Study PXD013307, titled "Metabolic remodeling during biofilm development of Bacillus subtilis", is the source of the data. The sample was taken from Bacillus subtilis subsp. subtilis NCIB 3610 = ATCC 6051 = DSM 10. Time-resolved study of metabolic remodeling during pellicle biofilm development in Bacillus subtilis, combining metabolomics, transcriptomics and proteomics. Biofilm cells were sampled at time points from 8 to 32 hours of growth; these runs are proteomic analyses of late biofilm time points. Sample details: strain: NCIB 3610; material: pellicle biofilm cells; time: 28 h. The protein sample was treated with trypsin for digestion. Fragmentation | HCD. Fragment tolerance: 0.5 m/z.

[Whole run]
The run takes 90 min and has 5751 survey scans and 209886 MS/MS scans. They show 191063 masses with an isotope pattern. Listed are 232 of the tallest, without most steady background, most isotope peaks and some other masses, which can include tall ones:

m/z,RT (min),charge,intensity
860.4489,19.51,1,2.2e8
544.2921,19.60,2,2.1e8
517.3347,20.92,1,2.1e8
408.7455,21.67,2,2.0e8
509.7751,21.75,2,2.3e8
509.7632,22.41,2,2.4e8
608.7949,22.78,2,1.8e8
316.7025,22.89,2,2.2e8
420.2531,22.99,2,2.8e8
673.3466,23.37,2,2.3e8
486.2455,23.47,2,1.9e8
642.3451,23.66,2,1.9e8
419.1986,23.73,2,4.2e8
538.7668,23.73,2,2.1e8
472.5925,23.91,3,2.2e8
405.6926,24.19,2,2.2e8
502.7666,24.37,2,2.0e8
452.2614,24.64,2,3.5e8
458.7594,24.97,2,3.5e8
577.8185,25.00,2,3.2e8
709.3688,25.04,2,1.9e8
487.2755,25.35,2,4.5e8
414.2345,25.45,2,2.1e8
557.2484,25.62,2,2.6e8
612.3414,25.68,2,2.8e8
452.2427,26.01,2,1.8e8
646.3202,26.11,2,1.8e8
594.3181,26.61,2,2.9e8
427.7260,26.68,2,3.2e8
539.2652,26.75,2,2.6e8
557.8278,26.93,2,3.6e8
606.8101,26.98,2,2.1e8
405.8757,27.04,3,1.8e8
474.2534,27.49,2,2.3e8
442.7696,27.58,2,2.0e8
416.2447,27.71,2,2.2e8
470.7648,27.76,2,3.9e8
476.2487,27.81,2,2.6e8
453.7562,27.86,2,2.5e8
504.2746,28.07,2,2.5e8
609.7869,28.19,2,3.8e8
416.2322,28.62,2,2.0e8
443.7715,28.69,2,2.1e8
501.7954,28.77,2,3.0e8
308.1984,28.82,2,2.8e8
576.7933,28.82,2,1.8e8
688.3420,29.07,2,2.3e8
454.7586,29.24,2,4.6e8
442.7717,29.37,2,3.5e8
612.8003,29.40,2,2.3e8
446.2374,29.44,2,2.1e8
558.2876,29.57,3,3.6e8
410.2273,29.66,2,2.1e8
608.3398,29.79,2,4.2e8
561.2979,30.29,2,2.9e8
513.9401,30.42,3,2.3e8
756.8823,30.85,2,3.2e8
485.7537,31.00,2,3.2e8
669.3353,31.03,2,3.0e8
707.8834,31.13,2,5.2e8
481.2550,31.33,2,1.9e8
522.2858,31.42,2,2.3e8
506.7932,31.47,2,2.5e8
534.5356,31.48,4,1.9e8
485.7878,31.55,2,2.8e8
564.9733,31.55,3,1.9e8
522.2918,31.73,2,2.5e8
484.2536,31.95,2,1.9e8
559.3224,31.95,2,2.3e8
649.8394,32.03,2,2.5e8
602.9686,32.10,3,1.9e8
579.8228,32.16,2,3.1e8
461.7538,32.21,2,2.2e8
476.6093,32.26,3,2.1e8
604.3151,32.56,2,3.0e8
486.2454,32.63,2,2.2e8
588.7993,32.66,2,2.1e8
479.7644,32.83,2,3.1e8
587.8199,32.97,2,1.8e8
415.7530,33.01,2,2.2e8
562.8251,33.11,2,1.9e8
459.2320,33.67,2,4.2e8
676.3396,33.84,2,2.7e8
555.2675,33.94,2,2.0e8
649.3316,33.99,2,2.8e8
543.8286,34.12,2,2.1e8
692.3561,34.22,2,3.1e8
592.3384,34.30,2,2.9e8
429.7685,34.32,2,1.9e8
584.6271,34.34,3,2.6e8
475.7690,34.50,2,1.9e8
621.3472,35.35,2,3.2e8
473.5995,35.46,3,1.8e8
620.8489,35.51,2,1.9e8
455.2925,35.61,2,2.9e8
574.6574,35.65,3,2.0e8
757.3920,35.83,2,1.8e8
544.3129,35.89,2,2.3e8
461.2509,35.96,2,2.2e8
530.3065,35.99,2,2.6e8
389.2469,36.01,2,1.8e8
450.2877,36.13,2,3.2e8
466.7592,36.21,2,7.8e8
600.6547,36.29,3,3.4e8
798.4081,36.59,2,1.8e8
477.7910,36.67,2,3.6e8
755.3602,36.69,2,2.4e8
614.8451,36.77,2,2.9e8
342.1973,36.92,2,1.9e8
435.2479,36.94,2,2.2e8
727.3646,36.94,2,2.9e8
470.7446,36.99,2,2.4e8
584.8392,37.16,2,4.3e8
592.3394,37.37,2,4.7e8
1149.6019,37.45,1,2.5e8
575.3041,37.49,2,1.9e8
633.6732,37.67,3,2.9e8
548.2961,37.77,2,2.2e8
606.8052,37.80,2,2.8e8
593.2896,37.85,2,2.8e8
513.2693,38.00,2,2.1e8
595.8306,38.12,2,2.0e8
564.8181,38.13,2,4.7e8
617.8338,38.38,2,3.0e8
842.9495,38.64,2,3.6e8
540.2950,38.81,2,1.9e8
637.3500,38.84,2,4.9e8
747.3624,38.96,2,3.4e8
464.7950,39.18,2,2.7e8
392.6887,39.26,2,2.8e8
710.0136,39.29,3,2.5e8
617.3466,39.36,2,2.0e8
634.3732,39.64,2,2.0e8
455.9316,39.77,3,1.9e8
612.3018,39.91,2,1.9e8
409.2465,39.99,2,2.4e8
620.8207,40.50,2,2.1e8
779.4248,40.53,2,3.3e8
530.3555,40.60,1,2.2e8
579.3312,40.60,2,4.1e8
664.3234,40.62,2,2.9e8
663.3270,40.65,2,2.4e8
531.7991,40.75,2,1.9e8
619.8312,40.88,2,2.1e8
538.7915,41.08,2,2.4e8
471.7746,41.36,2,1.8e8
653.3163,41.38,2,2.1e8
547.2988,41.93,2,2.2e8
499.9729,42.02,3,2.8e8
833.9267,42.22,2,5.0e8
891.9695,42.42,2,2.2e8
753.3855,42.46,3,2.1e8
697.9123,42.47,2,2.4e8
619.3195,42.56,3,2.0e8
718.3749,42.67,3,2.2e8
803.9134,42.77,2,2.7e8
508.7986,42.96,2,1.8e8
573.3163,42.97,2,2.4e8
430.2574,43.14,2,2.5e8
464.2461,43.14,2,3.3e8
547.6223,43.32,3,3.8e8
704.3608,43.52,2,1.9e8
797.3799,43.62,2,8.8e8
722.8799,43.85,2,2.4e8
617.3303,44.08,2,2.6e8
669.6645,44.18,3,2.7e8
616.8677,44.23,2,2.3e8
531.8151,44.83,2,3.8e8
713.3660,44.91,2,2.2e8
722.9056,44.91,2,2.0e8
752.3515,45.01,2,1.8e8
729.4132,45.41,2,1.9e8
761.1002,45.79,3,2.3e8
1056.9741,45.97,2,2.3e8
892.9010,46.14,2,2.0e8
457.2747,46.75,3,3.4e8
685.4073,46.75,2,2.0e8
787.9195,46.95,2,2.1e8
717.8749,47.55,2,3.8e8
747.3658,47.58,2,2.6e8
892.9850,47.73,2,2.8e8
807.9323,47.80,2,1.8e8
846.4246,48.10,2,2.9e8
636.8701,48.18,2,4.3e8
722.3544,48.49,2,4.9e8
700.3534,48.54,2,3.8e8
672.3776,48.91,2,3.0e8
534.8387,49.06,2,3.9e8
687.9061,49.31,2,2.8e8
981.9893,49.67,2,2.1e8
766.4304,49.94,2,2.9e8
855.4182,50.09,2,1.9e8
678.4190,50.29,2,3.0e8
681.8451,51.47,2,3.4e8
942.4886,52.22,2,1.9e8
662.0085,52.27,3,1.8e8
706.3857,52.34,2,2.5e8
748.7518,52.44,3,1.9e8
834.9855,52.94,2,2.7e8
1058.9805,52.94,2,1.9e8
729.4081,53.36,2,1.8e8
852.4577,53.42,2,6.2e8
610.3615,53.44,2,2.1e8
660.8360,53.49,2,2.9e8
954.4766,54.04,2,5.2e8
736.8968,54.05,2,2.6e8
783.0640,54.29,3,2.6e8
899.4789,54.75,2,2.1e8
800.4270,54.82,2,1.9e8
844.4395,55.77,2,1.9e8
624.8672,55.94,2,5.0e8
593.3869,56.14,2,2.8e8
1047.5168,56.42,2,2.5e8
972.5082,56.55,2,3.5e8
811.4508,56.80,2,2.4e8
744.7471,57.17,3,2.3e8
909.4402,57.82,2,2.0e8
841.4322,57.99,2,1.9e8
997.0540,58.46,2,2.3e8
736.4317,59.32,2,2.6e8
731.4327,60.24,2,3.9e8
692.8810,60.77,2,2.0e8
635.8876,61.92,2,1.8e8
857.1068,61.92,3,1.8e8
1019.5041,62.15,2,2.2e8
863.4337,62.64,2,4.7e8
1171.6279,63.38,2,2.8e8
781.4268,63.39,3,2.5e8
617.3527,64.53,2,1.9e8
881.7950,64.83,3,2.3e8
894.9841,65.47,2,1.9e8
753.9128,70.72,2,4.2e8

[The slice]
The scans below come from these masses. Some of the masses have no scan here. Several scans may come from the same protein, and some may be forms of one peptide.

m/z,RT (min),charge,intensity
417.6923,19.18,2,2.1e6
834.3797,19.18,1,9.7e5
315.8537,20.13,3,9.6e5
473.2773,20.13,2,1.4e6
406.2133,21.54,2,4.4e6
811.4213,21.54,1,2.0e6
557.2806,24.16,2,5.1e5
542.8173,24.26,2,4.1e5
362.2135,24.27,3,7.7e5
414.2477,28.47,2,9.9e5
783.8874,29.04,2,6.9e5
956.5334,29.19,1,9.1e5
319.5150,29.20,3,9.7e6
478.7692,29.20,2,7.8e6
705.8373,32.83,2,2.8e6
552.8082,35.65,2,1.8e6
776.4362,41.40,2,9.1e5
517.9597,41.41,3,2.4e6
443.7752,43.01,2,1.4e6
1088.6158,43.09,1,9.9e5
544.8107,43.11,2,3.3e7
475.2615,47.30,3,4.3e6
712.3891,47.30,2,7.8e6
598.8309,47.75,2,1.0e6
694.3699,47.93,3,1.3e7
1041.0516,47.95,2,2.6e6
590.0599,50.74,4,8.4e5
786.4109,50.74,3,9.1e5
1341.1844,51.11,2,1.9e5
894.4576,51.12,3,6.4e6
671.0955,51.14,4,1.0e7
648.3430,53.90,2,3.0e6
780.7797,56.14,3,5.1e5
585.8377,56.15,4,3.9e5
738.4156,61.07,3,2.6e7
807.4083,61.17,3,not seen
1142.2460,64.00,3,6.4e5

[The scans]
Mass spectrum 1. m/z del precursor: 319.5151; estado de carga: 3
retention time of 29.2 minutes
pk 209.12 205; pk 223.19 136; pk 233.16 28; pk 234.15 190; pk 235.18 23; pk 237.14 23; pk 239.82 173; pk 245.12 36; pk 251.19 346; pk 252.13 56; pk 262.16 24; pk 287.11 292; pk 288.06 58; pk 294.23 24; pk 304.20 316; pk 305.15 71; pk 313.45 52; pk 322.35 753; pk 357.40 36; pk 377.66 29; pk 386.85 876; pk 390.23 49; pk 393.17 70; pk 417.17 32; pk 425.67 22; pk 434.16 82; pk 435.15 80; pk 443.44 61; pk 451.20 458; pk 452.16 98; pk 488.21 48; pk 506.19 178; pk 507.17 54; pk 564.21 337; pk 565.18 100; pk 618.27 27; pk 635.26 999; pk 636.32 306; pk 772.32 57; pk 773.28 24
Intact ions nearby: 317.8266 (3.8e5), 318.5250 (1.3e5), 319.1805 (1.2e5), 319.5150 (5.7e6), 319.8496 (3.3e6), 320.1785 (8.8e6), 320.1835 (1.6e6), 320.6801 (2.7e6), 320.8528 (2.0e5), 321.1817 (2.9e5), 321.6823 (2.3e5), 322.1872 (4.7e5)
Call: AIHALFRE
Match confidence: confident, 99%
What each peak is:
287.11: y2-NH3
304.20: y2
377.66: y6-H2O^2+
386.85: y6^2+
393.17: b4
434.16: y3-NH3 or y7-H2O^2+
451.20: y3
452.16: y3 isotope
488.21: b5-H2O
506.19: b5
507.17: b5 isotope
564.21: y4
565.18: y4 isotope
618.27: y5-NH3
635.26: y5
636.32: y5 isotope
772.32: y6
773.28: y6 isotope

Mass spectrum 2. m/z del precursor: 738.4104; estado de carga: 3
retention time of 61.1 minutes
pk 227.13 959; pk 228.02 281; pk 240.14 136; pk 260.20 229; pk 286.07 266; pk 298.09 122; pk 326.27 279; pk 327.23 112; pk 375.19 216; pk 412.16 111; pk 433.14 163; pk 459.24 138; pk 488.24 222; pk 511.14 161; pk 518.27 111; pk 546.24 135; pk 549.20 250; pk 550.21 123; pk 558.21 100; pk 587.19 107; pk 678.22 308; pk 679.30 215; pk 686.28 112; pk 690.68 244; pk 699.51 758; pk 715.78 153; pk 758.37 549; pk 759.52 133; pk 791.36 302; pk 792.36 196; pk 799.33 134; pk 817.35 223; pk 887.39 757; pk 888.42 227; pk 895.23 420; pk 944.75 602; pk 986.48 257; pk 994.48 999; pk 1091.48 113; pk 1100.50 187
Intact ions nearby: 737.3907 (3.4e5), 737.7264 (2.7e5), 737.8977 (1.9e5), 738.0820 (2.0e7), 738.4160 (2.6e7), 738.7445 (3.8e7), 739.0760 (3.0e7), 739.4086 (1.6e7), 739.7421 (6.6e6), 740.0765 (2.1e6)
Call: ILVVDDEKPIADILEFN[Deamidated]LR
Match confidence: fairly confident, 85%
What each peak is:
227.13: b2
298.09: a3
326.27: b3
546.24: y9^2+
715.78: y12^2+
895.23: y15^2+
944.75: y16^2+
994.48: y17^2+
1091.48: y9

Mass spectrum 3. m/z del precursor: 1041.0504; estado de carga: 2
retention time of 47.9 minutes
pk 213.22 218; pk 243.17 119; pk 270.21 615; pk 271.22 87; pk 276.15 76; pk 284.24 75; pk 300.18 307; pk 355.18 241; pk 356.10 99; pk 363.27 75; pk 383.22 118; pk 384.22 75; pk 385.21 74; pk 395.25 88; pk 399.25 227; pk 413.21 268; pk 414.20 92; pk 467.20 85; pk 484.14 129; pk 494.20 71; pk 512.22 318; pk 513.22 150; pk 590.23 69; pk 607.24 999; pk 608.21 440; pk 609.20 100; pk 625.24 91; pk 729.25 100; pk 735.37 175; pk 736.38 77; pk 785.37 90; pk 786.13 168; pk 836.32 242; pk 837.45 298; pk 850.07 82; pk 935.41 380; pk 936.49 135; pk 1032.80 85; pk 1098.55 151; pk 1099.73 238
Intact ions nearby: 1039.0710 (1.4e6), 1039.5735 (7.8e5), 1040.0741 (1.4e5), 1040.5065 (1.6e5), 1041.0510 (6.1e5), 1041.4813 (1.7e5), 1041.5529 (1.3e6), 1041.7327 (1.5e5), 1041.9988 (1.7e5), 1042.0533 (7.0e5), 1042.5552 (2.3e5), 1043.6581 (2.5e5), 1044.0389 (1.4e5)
Call: VIGLEIGADDYVTKPFSTR
Match confidence: confident, 99%
What each peak is:
213.22: b2
270.21: b3
276.15: y2
355.18: a4
363.27: y3
383.22: b4
494.20: b5-H2O
512.22: b5
590.23: y5-NH3
607.24: y5
608.21: y5 isotope
625.24: b6
735.37: y6 or b8-H2O
785.37: y14^2+
836.32: y7
850.07: y15^2+
935.41: y8
936.49: y8 isotope
1098.55: y9

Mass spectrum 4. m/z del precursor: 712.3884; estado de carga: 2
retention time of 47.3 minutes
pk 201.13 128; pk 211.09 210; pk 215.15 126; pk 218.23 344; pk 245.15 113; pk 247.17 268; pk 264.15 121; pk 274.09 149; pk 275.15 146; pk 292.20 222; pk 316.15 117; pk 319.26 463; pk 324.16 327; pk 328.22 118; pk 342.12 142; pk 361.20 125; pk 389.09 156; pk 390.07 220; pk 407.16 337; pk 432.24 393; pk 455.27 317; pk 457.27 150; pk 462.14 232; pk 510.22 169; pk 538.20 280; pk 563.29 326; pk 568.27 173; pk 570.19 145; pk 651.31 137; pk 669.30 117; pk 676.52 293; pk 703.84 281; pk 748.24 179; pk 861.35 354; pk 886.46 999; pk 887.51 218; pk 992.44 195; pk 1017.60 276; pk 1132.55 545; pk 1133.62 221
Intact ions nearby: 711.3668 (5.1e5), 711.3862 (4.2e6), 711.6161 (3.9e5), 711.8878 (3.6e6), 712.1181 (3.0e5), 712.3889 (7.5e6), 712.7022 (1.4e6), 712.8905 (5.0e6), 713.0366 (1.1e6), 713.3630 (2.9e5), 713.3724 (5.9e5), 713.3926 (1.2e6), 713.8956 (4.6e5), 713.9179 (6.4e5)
Call: KYDMPIIMLTAK
Match confidence: confident, 99%
What each peak is:
201.13: y2-NH3
218.23: y2
264.15: a2
274.09: b2-H2O
292.20: b2
319.26: y3
389.09: b3-H2O
390.07: b3-NH3
407.16: b3
432.24: y4
510.22: a4
538.20: b4
563.29: y5
676.52: y6
748.24: b6
861.35: b7
886.46: y8
887.51: y8 isotope
992.44: b8
1017.60: y9
1132.55: y10
1133.62: y10 isotope

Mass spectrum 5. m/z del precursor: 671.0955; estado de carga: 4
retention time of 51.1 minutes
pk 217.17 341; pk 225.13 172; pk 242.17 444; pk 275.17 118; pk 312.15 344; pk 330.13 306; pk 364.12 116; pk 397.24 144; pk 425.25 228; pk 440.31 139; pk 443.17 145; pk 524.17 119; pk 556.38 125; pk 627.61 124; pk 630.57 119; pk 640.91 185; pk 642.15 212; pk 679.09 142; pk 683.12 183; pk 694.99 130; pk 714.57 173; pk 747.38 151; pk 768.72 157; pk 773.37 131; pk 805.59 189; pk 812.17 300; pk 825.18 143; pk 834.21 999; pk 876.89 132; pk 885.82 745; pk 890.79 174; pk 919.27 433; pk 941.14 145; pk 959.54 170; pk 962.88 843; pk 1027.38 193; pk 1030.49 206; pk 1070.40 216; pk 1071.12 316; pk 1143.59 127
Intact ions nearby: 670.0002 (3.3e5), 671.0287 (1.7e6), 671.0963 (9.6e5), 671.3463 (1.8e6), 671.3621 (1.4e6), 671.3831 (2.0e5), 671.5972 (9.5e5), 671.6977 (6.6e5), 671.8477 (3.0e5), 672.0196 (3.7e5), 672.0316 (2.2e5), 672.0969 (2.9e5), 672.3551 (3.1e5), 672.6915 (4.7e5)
Call: ESLLVSESGIGSLEHLTFVNEHGAR
Match confidence: confident, 99%
What each peak is:
217.17: b2
312.15: b3-H2O
330.13: b3
425.25: b4-H2O
440.31: y4
443.17: b4
556.38: y15^3+
640.91: y11^2+
642.15: y18^3+
747.38: y21^3+
805.59: y14^2+
834.21: y15^2+
876.89: b17^2+
890.79: y16^2+
919.27: y17^2+
962.88: y18^2+
1027.38: y19^2+
1030.49: y9
1070.40: y20^2+
1143.59: y10

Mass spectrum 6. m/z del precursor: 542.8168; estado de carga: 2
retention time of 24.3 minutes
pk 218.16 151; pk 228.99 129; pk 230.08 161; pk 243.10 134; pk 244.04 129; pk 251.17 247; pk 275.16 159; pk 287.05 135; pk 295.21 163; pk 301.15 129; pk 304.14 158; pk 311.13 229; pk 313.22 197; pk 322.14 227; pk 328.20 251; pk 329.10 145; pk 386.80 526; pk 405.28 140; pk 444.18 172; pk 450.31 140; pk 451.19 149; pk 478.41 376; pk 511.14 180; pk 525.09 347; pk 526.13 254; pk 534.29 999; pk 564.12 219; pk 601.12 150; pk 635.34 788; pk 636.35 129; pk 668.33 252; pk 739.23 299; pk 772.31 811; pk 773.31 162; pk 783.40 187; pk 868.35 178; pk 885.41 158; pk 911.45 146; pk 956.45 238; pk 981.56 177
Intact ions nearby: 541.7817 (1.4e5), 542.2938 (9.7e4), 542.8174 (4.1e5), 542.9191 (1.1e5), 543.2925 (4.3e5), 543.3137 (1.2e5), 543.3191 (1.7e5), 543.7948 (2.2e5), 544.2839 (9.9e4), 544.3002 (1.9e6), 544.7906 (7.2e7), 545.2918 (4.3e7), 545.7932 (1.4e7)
Compared with scan 1, this peptide measures about 128.10 Da heavier. The peaks in common include that scan's y2, y3, y4, y5, y6 and y6^2+.
Call: KAIHALFRE
Match confidence: confident, 99%
What each peak is:
287.05: y2-NH3
295.21: b3-H2O
304.14: y2
313.22: b3
386.80: y6^2+
450.31: b4
451.19: y3
564.12: y4
635.34: y5
636.35: y5 isotope
772.31: y6
773.31: y6 isotope
868.35: y7-NH3
885.41: y7
956.45: y8

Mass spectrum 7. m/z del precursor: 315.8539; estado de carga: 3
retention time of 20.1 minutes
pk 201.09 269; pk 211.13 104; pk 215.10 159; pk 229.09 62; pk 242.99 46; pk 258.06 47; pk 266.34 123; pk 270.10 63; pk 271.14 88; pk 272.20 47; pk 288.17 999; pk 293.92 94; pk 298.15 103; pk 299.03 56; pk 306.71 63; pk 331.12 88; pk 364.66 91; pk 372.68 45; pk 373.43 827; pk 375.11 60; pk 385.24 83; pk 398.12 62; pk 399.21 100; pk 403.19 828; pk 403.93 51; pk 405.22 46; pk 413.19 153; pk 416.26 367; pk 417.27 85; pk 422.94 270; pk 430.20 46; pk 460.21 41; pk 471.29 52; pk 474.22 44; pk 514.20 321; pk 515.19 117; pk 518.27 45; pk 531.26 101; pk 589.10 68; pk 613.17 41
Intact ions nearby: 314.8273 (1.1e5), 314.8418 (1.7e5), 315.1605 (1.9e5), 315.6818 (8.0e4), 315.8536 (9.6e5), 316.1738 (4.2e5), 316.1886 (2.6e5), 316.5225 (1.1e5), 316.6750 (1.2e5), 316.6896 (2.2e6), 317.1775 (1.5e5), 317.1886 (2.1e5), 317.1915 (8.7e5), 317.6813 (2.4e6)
Call: TVDVTVRR
Match confidence: fairly confident, 95%
What each peak is:
201.09: b2
211.13: y5^3+
266.34: y4^2+
288.17: a3
298.15: b3-H2O
331.12: y2
373.43: y6^2+
413.19: y3-NH3
422.94: y7^2+
430.20: y3
531.26: y4

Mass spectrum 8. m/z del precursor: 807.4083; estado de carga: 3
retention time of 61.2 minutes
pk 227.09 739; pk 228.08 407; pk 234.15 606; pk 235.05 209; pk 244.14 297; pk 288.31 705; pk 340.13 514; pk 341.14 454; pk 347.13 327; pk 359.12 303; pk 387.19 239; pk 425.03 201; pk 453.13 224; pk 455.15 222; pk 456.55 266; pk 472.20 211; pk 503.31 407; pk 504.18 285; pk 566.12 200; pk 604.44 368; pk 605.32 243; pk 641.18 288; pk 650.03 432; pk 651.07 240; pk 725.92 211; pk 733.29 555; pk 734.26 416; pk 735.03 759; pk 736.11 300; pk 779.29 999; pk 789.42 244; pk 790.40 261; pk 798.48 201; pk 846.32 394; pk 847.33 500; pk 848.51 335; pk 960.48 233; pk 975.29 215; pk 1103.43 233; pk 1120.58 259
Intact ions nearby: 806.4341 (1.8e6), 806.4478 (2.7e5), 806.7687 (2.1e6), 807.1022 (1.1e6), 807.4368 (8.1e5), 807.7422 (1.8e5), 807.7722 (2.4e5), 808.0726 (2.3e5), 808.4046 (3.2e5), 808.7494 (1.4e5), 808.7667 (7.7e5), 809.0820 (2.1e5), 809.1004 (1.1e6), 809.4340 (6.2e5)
Call: QDDLWFFPTGHAQVVLYDLR
Match confidence: fairly confident, 90%
What each peak is:
244.14: b2
288.31: y2
359.12: b3
455.15: b4-NH3
472.20: b4
503.31: y8^2+
566.12: y4
604.44: b10^2+
641.18: b5-NH3
725.92: y13-H2O^2+
735.03: y13^2+
975.29: y16^2+

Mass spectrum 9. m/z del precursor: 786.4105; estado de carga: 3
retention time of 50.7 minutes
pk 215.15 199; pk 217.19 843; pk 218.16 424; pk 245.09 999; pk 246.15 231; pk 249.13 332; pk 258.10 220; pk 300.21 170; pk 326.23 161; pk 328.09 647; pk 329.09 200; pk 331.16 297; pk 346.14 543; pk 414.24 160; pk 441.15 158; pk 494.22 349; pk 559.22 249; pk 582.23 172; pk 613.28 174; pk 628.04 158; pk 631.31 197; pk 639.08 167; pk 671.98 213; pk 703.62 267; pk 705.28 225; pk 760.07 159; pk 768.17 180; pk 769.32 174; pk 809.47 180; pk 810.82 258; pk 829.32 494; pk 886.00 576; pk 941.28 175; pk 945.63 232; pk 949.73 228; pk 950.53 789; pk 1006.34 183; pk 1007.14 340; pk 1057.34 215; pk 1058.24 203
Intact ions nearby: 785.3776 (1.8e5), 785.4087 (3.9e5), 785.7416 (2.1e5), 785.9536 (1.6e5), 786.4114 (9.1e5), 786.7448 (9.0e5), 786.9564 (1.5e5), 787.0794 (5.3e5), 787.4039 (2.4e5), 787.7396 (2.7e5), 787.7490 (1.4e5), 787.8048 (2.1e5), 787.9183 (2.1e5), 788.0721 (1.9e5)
Call: DETIELTHREFELLHYLAK
Match confidence: confident, 99%
What each peak is:
217.19: a2
218.16: y2
245.09: b2
328.09: b3-H2O
331.16: y3
346.14: b3
441.15: b4-H2O
494.22: y4
613.28: b10^2+ or y5-H2O
631.31: y5
705.28: y17^3+
829.32: y13^2+
1057.34: y17^2+

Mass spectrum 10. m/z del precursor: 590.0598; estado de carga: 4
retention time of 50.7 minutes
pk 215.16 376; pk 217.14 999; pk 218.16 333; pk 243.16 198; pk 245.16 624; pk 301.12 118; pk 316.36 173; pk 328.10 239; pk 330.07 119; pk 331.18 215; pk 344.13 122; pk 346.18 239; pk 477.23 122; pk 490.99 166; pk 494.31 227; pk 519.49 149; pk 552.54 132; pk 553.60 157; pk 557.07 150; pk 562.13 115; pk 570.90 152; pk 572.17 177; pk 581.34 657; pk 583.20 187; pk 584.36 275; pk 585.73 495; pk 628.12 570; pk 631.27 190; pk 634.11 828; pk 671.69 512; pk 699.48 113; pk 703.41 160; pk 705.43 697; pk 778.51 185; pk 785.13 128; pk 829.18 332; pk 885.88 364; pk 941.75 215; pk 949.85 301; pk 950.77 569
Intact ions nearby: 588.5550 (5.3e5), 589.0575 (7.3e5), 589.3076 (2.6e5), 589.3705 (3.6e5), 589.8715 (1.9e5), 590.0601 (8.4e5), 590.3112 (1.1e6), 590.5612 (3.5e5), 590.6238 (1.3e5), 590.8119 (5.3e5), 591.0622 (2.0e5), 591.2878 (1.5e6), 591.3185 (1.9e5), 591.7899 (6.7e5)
Same neutral mass as scan 9, at another charge and at about the same time. The peaks in common include that scan's b2, b3, y3, y4, y5, y13^2+ and y17^3+.
Call: DETIELTHREFELLHYLAK
Match confidence: confident, 99%
What each peak is:
217.14: a2
245.16: b2
316.36: y5^2+
328.10: b3-H2O
331.18: y3
346.18: b3
477.23: y4-NH3
494.31: y4
519.49: y12^3+
585.73: precursor-H2O^4+
631.27: y5
634.11: y15^3+
671.69: y16^3+
705.43: y17^3+
778.51: y12^2+
829.18: y13^2+
885.88: y14^2+
949.85: y15^2+

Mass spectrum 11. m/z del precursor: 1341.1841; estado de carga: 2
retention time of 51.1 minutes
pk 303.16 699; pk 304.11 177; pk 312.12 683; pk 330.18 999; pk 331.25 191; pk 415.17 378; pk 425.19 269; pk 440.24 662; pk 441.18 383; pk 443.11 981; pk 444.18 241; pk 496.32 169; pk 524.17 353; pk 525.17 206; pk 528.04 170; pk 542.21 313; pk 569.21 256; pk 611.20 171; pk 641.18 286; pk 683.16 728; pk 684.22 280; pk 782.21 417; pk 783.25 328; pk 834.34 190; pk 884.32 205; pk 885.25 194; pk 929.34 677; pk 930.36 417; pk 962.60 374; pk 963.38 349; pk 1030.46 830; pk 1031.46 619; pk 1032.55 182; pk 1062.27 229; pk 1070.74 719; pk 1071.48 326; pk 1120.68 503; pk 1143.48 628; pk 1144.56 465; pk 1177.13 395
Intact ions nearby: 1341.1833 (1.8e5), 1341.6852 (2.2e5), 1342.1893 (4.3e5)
The same neutral mass as scan 5, at another charge and at about the same time. Shared peaks include that scan's b3, b4, y4, y9, y10, y15^2+, y18^2+ and y20^2+.
Call: ESLLVSESGIGSLEHLTFVNEHGAR
Match confidence: confident, 99%
What each peak is:
303.16: y3
312.12: b3-H2O
330.18: b3
425.19: b4-H2O
440.24: y4
443.11: b4
444.18: b4 isotope
524.17: b5-H2O
542.21: b5
569.21: y5
611.20: b6-H2O
683.16: y6
684.22: y6 isotope
782.21: y7
834.34: y15^2+
884.32: b9-H2O
929.34: y8
930.36: y8 isotope
962.60: y18^2+
1030.46: y9
1031.46: y9 isotope
1070.74: y20^2+
1143.48: y10
1144.56: y10 isotope

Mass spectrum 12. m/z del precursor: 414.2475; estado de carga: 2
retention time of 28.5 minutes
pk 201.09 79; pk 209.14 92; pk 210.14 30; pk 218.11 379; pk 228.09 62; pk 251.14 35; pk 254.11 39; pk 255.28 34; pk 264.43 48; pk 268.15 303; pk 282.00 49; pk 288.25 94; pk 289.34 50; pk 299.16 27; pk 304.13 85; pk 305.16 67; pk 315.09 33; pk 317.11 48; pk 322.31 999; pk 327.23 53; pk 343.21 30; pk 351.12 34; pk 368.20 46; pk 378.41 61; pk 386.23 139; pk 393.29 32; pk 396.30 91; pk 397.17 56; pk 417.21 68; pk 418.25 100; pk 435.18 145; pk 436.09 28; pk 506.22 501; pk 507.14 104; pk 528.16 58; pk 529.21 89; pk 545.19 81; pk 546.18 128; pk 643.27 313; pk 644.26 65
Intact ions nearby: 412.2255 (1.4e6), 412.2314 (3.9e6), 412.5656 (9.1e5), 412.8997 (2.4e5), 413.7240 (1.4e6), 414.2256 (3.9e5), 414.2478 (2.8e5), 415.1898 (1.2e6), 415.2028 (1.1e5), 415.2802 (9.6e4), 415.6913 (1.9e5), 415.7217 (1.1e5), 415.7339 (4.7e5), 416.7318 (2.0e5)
Relative to scan 1, this peptide measures about 129.04 Da lighter. The peaks in common include scan 1's b4. Shifted by that mass: that scan's y4 to 435.18 (y3 here), y5 to 506.22 (y4 here), y6 to 643.27 (y5 here).
Call: AIHALFR
Match confidence: confident, 99%
What each peak is:
304.13: b3-H2O or y2-H2O
393.29: b4
417.21: y3-H2O
418.25: y3-NH3
435.18: y3
436.09: y3 isotope
506.22: y4
507.14: y4 isotope
643.27: y5
644.26: y5 isotope

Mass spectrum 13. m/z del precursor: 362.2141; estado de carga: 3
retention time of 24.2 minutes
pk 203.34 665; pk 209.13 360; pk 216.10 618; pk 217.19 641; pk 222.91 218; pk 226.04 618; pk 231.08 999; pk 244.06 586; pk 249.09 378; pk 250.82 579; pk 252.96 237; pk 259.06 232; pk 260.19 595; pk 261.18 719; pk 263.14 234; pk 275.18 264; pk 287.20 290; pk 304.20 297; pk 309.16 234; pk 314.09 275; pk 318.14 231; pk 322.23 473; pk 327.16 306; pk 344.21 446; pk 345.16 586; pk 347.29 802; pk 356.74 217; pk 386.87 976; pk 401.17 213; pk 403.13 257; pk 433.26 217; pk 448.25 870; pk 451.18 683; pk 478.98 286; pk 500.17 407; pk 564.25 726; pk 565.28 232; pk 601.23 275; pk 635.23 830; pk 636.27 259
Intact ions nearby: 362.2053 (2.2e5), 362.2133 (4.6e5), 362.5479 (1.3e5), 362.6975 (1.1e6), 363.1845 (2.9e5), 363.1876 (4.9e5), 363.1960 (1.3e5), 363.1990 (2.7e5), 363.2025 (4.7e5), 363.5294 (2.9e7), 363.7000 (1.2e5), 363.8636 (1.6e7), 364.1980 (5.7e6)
The same neutral mass as scan 6, at another charge and at about the same time. Recurring here: scan 6's y2, y3, y4, y5 and y6^2+.
Call: KAIHALFRE
Match confidence: confident, 99%
What each peak is:
226.04: b4^2+ or y3^2+
304.20: y2
318.14: y5^2+ or b6^2+
386.87: y6^2+
433.26: y3-H2O or b4-NH3
451.18: y3
478.98: y8^2+
564.25: y4
565.28: y4 isotope
635.23: y5
636.27: y5 isotope

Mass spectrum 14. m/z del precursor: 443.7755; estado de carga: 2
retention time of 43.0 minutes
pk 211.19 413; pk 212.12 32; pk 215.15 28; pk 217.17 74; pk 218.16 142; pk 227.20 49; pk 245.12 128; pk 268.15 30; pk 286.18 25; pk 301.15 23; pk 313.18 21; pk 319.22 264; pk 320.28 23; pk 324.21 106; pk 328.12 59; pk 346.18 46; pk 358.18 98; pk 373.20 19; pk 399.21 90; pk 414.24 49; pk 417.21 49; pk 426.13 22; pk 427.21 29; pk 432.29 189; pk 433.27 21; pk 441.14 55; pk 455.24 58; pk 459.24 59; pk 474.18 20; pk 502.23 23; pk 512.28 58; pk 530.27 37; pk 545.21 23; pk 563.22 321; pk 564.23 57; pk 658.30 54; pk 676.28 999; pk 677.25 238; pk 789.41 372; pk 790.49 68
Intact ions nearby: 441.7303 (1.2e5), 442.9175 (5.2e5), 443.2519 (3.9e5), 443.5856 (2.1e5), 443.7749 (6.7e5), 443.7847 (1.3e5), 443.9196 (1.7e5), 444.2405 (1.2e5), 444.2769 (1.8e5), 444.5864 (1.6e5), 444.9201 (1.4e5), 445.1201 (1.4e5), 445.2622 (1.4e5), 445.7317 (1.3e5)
Call: PIIMLTAK
Match confidence: tentative, 50%
Next best: PILMLTAK - tentative, 50%
What each peak is under the best match:
211.19: b2
218.16: y2
301.15: y3-H2O
319.22: y3
324.21: b3
414.24: y4-H2O
432.29: y4
433.27: y4 isotope
455.24: b4
545.21: y5-H2O
563.22: y5
564.23: y5 isotope
658.30: y6-H2O
676.28: y6
677.25: y6 isotope
789.41: y7
790.49: y7 isotope

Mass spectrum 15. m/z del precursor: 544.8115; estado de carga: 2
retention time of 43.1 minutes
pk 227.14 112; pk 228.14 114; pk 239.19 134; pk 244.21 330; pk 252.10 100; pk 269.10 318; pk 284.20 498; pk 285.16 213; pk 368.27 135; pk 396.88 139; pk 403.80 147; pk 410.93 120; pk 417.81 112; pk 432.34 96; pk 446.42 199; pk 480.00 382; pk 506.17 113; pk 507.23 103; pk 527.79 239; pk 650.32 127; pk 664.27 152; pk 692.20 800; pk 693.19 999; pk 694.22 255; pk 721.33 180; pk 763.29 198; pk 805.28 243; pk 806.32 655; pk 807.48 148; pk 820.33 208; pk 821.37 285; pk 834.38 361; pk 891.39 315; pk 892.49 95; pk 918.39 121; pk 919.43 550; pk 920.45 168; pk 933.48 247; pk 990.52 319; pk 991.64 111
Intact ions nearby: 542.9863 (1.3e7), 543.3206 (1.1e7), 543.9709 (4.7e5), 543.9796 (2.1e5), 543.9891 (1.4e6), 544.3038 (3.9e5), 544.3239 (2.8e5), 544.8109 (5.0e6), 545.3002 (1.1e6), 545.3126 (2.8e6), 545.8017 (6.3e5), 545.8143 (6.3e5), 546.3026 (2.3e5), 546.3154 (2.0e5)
Call: AVLIGESLMR
Match confidence: fairly confident, 90%
What each peak is:
284.20: b3
506.17: y4
692.20: y6
805.28: y7
918.39: y8

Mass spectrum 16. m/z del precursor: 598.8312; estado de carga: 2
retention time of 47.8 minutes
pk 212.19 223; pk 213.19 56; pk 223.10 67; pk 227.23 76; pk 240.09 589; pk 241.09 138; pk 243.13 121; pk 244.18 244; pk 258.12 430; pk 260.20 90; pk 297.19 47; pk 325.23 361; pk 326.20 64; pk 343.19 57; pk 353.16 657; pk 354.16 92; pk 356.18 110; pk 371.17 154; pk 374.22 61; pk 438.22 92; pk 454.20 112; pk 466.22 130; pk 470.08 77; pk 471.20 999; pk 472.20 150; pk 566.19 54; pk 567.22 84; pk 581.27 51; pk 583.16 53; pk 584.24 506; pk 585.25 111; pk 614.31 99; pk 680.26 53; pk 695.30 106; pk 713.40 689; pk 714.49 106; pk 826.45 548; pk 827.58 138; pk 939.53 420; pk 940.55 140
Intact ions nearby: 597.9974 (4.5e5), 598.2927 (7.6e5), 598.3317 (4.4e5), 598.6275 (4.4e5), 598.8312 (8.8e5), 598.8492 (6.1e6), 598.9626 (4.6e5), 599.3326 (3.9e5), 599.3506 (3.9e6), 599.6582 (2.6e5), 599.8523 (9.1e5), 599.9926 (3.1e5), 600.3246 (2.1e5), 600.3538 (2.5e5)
Call: [Gln->pyro-Glu]-QTEQIASLVPK
Match confidence: fairly confident, 90%
What each peak is:
227.23: y2-NH3
244.18: y2
325.23: y3-H2O or b3-NH3
343.19: y3
438.22: y4-H2O
470.08: b4
566.19: b5-NH3
583.16: b5
614.31: y6

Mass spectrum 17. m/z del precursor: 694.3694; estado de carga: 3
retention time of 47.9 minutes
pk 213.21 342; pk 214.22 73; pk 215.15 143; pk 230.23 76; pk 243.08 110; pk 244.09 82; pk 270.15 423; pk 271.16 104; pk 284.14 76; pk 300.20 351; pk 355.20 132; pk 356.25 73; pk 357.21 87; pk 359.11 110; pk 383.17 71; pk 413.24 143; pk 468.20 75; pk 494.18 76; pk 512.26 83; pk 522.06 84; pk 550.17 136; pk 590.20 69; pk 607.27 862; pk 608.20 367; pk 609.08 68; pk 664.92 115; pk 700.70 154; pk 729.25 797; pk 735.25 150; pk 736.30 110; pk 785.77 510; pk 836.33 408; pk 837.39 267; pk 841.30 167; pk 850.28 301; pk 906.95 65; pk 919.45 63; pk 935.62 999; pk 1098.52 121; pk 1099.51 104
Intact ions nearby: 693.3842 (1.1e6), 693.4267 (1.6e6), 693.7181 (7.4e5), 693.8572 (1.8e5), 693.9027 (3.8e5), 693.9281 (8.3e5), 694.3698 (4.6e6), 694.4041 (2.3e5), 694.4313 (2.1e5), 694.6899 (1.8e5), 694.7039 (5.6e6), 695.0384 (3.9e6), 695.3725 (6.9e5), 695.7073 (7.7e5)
The same neutral mass as scan 3, at another charge and at about the same time. The peaks in common include that scan's b4, b5, y5, y7, y8, y9, y14^2+ and y15^2+.
Call: VIGLEIGADDYVTKPFSTR
Match confidence: confident, 99%
What each peak is:
213.21: b2
270.15: b3
355.20: a4
383.17: b4
468.20: y8^2+
494.18: b5-H2O
512.26: b5
550.17: y9^2+
590.20: y5-NH3
607.27: y5
608.20: y5 isotope
664.92: y11^2+ or b13-H2O^2+
700.70: y12^2+
729.25: y13^2+
735.25: y6
785.77: y14^2+
836.33: y7
837.39: y7 isotope
850.28: y15^2+
906.95: y16^2+
935.62: y8
1098.52: y9
1099.51: y9 isotope

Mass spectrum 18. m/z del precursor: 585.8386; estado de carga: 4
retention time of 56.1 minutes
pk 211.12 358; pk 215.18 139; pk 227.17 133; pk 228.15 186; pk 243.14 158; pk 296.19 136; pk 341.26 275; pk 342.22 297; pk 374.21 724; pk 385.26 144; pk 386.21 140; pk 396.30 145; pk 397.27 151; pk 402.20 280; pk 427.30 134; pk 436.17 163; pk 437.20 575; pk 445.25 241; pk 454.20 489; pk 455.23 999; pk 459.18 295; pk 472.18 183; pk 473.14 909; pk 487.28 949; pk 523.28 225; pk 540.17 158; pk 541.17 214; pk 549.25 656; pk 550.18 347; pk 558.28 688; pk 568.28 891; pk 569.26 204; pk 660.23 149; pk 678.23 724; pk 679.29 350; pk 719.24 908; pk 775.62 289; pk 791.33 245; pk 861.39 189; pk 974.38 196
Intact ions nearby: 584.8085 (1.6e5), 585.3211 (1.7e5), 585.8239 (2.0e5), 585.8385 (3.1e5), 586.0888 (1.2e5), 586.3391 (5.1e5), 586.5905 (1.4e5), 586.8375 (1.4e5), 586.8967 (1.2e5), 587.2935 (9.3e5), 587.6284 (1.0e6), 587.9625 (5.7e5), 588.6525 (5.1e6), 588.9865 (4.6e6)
Call: KILVVDDEKPIADILEFNLR
Match confidence: fairly confident, 90%
What each peak is:
396.30: y6^2+
402.20: y3
436.17: b4-H2O
437.20: b4-NH3
454.20: b4
549.25: y4
558.28: y14^3+
660.23: y5-H2O
678.23: y5
679.29: y5 isotope
719.24: b13^2+
775.62: b14^2+
791.33: y6

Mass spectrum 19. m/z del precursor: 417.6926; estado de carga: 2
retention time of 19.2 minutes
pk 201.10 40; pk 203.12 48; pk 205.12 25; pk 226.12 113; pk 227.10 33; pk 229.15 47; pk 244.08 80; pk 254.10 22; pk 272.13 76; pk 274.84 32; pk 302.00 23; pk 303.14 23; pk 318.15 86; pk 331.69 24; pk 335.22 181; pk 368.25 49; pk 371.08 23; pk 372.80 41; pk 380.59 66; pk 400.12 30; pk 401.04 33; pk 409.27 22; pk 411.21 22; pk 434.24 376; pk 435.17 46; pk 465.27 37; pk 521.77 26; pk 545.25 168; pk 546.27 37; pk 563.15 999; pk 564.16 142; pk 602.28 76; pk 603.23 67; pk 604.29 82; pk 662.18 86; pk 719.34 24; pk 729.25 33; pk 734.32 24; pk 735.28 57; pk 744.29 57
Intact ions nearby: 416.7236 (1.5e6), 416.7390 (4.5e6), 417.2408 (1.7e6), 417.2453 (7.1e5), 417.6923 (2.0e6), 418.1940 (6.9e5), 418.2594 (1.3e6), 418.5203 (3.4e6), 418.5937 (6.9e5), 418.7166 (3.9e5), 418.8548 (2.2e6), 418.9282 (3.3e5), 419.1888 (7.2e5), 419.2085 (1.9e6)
Call: DGVEVC[Carbamidomethyl]R
Match confidence: confident, 99%
What each peak is:
244.08: a3
254.10: b3-H2O
272.13: b3
318.15: y2-NH3
335.22: y2
401.04: b4
434.24: y3
435.17: y3 isotope
545.25: y4-H2O
563.15: y4
564.16: y4 isotope
662.18: y5
719.34: y6

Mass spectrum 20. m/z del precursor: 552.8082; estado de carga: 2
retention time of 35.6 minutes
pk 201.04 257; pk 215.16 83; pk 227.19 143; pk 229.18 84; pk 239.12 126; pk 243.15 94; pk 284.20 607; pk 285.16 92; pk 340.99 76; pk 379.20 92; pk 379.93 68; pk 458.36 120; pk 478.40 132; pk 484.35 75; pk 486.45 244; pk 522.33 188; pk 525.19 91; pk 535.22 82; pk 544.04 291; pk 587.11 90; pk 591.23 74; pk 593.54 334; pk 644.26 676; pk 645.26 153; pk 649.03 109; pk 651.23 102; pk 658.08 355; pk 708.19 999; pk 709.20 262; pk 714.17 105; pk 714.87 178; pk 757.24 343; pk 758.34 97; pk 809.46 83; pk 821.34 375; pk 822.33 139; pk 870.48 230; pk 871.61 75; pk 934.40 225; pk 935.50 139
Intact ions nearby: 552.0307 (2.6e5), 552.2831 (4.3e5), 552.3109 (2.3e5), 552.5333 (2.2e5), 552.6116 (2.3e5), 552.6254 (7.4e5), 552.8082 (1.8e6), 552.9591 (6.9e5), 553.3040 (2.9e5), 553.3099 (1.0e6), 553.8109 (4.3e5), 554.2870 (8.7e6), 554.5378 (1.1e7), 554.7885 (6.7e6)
Compared with scan 15, the neutral mass is about 15.99 Da heavier. The peaks in common include that scan's b3. Shifted by that mass: that scan's y4 to 522.33, y6 to 708.19, y7 to 821.34, y8 to 934.40.
Call: AVLIGESLM[Oxidation]R
Match confidence: confident, 99%
What each peak is:
284.20: b3
379.20: b4-H2O
522.33: y4
544.04: precursor-H2O^2+
651.23: y5
708.19: y6
709.20: y6 isotope
821.34: y7
822.33: y7 isotope
934.40: y8
935.50: y8 isotope

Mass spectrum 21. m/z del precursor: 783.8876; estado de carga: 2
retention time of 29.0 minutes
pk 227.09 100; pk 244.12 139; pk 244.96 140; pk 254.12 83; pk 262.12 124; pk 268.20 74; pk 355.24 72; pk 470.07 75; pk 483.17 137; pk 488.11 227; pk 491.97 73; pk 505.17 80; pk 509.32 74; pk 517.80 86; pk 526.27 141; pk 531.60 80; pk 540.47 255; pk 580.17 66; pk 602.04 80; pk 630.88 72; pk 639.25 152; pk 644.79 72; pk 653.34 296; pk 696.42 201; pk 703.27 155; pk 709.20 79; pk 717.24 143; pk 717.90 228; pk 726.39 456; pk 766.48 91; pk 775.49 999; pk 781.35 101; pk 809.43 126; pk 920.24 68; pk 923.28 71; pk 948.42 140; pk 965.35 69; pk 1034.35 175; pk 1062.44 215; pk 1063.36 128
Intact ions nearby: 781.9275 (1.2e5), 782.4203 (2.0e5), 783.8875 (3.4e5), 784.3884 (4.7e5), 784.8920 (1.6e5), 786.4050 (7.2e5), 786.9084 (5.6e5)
Call: RGVGYYLRNPEQD
Match confidence: confident, 99%
What each peak is:
244.12: y2-H2O
262.12: y2
470.07: y4-H2O
488.11: y4
505.17: a5
517.80: y8^2+
540.47: b9^2+
602.04: y5
653.34: b11^2+
696.42: b6
809.43: b7
948.42: b8-NH3
965.35: b8
1034.35: y8
1062.44: b9-NH3
1063.36: b9-NH3 isotope

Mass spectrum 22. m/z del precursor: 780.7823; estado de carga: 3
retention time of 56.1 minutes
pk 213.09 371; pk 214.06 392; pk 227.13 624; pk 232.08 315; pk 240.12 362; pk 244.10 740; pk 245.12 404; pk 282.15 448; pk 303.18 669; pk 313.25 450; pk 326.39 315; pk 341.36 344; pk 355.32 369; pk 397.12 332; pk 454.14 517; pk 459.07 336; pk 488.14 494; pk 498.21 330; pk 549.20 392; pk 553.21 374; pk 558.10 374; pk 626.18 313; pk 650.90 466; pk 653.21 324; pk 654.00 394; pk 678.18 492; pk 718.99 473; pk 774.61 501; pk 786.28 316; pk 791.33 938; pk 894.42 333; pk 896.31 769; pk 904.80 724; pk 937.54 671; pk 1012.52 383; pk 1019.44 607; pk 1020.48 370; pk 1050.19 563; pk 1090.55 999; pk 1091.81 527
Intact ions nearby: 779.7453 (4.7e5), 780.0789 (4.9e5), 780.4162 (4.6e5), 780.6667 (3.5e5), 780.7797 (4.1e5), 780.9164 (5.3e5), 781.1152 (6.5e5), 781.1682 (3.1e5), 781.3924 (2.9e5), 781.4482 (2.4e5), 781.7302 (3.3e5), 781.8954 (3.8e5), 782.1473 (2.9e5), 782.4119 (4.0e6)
The same neutral mass as scan 18, at another charge and at about the same time. The peaks in common include scan 18's b4, b13^2+, y4, y5 and y6.
Call: KILVVDDEKPIADILEFNLR
Match confidence: confident, 99%
What each peak is:
214.06: a2
355.32: b3
454.14: b4
549.20: y4
553.21: b5
626.18: b11^2+
650.90: y11^2+
678.18: y5
718.99: b13^2+
791.33: y6
894.42: y15^2+
896.31: b16^2+
1019.44: y8
1020.48: y8 isotope
1050.19: y18^2+
1090.55: y9

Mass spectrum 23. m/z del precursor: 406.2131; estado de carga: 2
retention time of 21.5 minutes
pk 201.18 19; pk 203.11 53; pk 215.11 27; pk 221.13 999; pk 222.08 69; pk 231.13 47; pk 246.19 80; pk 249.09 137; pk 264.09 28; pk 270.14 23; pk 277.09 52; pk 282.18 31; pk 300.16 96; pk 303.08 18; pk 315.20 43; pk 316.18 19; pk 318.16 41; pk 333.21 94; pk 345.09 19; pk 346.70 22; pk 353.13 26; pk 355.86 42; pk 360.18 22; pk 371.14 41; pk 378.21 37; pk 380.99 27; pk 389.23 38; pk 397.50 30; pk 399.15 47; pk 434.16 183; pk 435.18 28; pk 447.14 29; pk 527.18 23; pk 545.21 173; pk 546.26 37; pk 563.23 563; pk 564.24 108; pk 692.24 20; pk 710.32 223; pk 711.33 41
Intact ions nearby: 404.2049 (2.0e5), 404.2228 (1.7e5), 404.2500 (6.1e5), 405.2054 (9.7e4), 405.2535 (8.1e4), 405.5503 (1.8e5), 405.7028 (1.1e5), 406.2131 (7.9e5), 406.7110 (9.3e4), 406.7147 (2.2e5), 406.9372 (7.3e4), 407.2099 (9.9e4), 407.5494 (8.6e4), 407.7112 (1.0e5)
Call: TFETSVK
Match confidence: confident, 99%
What each peak is:
221.13: a2
231.13: b2-H2O
246.19: y2
249.09: b2
282.18: y5^2+
315.20: y3-H2O
333.21: y3
360.18: b3-H2O
378.21: b3
434.16: y4
435.18: y4 isotope
545.21: y5-H2O
563.23: y5
564.24: y5 isotope
710.32: y6
711.33: y6 isotope

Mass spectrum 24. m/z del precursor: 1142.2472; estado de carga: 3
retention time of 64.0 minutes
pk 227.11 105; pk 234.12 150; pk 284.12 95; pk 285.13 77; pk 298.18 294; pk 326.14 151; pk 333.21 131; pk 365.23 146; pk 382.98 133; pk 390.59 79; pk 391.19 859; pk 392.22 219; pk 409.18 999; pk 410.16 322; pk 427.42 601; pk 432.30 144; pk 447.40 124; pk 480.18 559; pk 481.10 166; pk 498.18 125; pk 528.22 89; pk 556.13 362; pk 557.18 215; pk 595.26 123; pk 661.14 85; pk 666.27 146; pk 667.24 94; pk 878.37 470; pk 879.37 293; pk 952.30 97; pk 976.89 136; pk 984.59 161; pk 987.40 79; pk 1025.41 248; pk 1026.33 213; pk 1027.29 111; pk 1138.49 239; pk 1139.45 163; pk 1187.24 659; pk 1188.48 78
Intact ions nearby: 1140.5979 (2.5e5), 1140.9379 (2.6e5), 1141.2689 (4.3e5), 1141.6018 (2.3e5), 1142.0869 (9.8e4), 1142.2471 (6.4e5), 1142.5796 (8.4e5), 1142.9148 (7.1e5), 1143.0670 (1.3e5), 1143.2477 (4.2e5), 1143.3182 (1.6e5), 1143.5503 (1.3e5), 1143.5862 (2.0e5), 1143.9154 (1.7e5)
Call: [Gln->pyro-Glu]-QLTTAPAEEEPSSNEIHIGSLVIFPDAYVVSK
Match confidence: fairly confident, 90%
What each peak is:
234.12: y2
326.14: b3
333.21: y3
391.19: y7^2+
409.18: b4-H2O
410.16: b4-H2O isotope
432.30: y4
480.18: b5-H2O
481.10: b5-H2O isotope
498.18: b5
595.26: y5 or b6
666.27: y6 or b7
878.37: y8
879.37: y8 isotope
1025.41: y9
1138.49: y10 or y21^2+

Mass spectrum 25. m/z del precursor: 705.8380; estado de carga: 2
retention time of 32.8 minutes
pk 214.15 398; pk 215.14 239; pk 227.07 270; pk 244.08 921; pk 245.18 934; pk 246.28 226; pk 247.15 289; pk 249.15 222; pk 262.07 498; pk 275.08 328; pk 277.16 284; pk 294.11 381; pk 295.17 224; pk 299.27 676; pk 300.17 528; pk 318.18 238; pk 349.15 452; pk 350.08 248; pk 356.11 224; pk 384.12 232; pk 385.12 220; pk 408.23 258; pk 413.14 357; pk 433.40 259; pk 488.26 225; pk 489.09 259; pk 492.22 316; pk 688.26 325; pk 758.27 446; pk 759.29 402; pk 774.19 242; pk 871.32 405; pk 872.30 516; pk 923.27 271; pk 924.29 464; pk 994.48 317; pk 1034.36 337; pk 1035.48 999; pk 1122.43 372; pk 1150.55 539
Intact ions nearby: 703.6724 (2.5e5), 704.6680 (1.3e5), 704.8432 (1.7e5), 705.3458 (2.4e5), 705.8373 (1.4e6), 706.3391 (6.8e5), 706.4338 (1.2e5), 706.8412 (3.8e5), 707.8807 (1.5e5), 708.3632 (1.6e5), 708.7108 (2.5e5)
Relative to scan 21, the neutral mass is about 156.10 Da lighter. Shared peaks include scan 21's y2, y4 and y8.
Call: GVGYYLRNPEQD
Match confidence: confident, 99%
What each peak is:
214.15: b3
262.07: y2
349.15: a4
488.26: y4
758.27: y6
871.32: y7
923.27: b8
1034.36: y8

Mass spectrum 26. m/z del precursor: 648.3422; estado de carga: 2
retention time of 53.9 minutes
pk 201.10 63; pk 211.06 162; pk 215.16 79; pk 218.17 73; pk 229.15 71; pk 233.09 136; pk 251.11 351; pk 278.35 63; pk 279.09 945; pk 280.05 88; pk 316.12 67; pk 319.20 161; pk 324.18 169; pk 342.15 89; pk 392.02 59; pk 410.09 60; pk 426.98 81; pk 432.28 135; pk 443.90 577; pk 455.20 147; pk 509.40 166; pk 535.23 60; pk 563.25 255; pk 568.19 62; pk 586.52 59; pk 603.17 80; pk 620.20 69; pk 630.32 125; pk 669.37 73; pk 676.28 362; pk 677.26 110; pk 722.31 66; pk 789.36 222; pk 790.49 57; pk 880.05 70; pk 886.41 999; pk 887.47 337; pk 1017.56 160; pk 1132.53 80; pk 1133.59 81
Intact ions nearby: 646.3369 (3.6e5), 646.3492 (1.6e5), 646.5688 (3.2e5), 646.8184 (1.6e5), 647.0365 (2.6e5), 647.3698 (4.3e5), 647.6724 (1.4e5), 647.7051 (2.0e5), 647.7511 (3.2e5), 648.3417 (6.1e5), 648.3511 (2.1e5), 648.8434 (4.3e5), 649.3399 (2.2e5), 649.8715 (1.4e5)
Against scan 4, the neutral mass is about 128.09 Da lighter. Recurring here: that scan's y2, y3, y4, y5, y6, y8, y9 and y10. Moved by the same mass: that scan's b3 to 279.09 (b2 here), b4 to 410.09 (b3 here), b6 to 620.20 (b5 here).
Call: YDMPIIMLTAK
Match confidence: confident, 99%
What each peak is:
201.10: y2-NH3
218.17: y2
251.11: a2
279.09: b2
319.20: y3
392.02: b3-H2O
410.09: b3
432.28: y4
443.90: y8^2+
509.40: y9^2+
563.25: y5
620.20: b5
676.28: y6
677.26: y6 isotope
789.36: y7
790.49: y7 isotope
886.41: y8
887.47: y8 isotope
1017.56: y9
1132.53: y10

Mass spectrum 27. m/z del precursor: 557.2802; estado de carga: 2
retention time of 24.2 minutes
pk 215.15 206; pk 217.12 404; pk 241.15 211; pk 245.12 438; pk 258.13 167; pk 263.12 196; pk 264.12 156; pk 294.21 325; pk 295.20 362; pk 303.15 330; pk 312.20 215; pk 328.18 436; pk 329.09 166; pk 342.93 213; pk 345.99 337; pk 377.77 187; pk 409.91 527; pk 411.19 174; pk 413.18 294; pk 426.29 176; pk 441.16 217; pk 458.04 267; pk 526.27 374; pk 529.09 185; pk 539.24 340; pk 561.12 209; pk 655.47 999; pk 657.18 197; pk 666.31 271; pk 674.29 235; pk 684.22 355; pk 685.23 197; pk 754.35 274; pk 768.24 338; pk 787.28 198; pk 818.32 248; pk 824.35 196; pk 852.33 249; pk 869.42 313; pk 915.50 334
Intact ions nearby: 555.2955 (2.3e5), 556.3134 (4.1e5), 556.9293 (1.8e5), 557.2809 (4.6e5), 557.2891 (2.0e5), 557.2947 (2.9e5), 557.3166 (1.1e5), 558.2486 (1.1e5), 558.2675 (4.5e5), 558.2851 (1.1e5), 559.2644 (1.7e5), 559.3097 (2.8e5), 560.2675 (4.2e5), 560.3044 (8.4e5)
Call: DETIELTHR
Match confidence: confident, 99%
What each peak is:
217.12: a2
245.12: b2
294.21: y2-H2O
312.20: y2
328.18: y5^2+ or b3-H2O
345.99: b3
413.18: y3
441.16: b4-H2O
526.27: y4
655.47: y5
768.24: y6
852.33: y7-NH3
869.42: y7

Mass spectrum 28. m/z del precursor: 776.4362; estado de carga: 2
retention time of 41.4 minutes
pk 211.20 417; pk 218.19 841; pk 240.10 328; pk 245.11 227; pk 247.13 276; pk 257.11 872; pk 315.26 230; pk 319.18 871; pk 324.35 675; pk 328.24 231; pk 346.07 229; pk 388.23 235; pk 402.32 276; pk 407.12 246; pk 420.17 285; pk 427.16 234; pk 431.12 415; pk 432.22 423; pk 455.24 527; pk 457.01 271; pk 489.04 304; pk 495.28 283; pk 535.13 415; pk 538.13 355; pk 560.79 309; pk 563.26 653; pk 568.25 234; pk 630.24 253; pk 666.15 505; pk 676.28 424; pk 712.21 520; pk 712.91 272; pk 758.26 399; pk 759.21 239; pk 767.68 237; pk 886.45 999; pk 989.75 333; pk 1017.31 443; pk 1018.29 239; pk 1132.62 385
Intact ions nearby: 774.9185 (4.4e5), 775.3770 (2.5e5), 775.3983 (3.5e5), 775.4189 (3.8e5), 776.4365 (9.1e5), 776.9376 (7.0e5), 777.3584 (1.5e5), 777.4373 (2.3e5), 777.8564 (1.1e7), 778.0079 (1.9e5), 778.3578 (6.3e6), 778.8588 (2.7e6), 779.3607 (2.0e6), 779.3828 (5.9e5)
Relative to scan 4, the neutral mass is about 128.10 Da heavier. Shared peaks include that scan's y2, y3, y4, y5, y6, y8, y9 and y10. Moved by the same mass: that scan's b2 to 420.17 (b3 here), b3 to 535.13 (b4 here), b4 to 666.15 (b5 here).
Call: KKYDMPIIMLTAK
Match confidence: confident, 99%
What each peak is:
218.19: y2
240.10: b2-NH3
257.11: b2
319.18: y3
402.32: b3-H2O
420.17: b3
432.22: y4
495.28: b8^2+
535.13: b4
560.79: b9^2+
563.26: y5
666.15: b5
676.28: y6
712.21: y12^2+
767.68: precursor-H2O^2+
886.45: y8
1017.31: y9
1018.29: y9 isotope
1132.62: y10

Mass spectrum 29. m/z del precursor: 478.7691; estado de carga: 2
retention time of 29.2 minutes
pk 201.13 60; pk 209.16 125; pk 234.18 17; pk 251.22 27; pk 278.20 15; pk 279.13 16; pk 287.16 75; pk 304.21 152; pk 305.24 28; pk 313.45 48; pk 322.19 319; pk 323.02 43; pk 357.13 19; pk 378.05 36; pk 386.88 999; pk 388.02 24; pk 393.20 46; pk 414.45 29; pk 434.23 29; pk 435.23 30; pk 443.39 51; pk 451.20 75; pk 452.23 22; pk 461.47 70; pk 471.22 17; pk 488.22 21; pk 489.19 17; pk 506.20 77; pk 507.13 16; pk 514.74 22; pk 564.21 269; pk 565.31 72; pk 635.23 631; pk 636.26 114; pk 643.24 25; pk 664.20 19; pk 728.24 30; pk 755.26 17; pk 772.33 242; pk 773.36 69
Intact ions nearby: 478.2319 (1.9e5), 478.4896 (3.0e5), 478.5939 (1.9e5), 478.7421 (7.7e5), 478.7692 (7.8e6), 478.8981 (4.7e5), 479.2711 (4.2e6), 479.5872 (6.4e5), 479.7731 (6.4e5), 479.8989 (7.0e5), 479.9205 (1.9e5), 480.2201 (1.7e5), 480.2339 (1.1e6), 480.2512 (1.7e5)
The same neutral mass as scan 1, at another charge and at about the same time. The peaks in common include that scan's b4, b5, y3, y4, y5, y6 and y6^2+.
Call: AIHALFRE
Match confidence: confident, 99%
What each peak is:
287.16: y2-NH3
304.21: y2 or b3-H2O
322.19: b3
386.88: y6^2+
393.20: b4
443.39: y7^2+
451.20: y3
452.23: y3 isotope
488.22: b5-H2O
506.20: b5
507.13: b5 isotope
564.21: y4
565.31: y4 isotope
635.23: y5
636.26: y5 isotope
772.33: y6
773.36: y6 isotope

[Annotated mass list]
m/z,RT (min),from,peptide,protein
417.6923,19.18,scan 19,DGVEVC[Carbamidomethyl]R,walR
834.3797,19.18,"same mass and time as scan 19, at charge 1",DGVEVC[Carbamidomethyl]R,walR
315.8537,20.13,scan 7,TVDVTVRR,walR
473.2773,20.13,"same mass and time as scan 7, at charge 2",TVDVTVRR,walR
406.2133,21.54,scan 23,TFETSVK,trpC
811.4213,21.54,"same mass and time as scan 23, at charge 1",TFETSVK,trpC
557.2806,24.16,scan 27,DETIELTHR,walR
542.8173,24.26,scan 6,KAIHALFRE,trpC
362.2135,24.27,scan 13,KAIHALFRE,trpC
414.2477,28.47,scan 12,AIHALFR,trpC
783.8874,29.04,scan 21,RGVGYYLRNPEQD,walR
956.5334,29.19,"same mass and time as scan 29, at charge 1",AIHALFRE,trpC
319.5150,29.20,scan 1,AIHALFRE,trpC
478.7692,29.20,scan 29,AIHALFRE,trpC
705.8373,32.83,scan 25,GVGYYLRNPEQD,walR
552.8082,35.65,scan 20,AVLIGESLM[Oxidation]R,trpC
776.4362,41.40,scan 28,KKYDMPIIMLTAK,walR
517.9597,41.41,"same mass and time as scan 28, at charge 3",KKYDMPIIMLTAK,walR
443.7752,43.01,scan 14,PIIMLTAK (I or L uncertain),walR (or a close relative)
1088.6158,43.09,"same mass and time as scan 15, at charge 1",AVLIGESLMR,trpC
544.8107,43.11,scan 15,AVLIGESLMR,trpC
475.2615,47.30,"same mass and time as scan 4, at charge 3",KYDMPIIMLTAK,walR
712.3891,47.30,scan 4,KYDMPIIMLTAK,walR
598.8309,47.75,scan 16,[Gln->pyro-Glu]-QTEQIASLVPK,trpC
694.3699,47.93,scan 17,VIGLEIGADDYVTKPFSTR,walR
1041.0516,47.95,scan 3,VIGLEIGADDYVTKPFSTR,walR
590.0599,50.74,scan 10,DETIELTHREFELLHYLAK,walR
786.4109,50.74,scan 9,DETIELTHREFELLHYLAK,walR
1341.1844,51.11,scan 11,ESLLVSESGIGSLEHLTFVNEHGAR,trpC
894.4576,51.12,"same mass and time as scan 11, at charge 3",ESLLVSESGIGSLEHLTFVNEHGAR,trpC
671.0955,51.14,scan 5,ESLLVSESGIGSLEHLTFVNEHGAR,trpC
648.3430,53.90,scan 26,YDMPIIMLTAK,walR
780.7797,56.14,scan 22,KILVVDDEKPIADILEFNLR,walR
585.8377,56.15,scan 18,KILVVDDEKPIADILEFNLR,walR
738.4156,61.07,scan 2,ILVVDDEKPIADILEFN[Deamidated]LR,walR
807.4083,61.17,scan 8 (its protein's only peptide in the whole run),QDDLWFFPTGHAQVVLYDLR,spsL (rests on one peptide)
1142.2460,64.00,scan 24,[Gln->pyro-Glu]-QLTTAPAEEEPSSNEIHIGSLVIFPDAYVVSK,walR

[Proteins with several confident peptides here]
- Scans 1, 5, 6, 11, 12, 13, 15, 16, 20, 23 and 29: 7 peptides of Indole-3-glycerol phosphate synthase (trpC, P03964). These scans cover residues 183-235 and 241-249 of its 249 residues.
- Scans 2, 3, 4, 7, 9, 10, 14, 17, 18, 19, 21, 22, 24, 25, 26, 27 and 28: 14 peptides of Transcriptional regulatory protein WalR (walR, P37478). These scans cover residues 4-23, 60-66, 70-82, 89-107, 120-151, 153-171, 197-204 and 223-235 of its 235 residues. 1 of the peptides could also come from a close relative.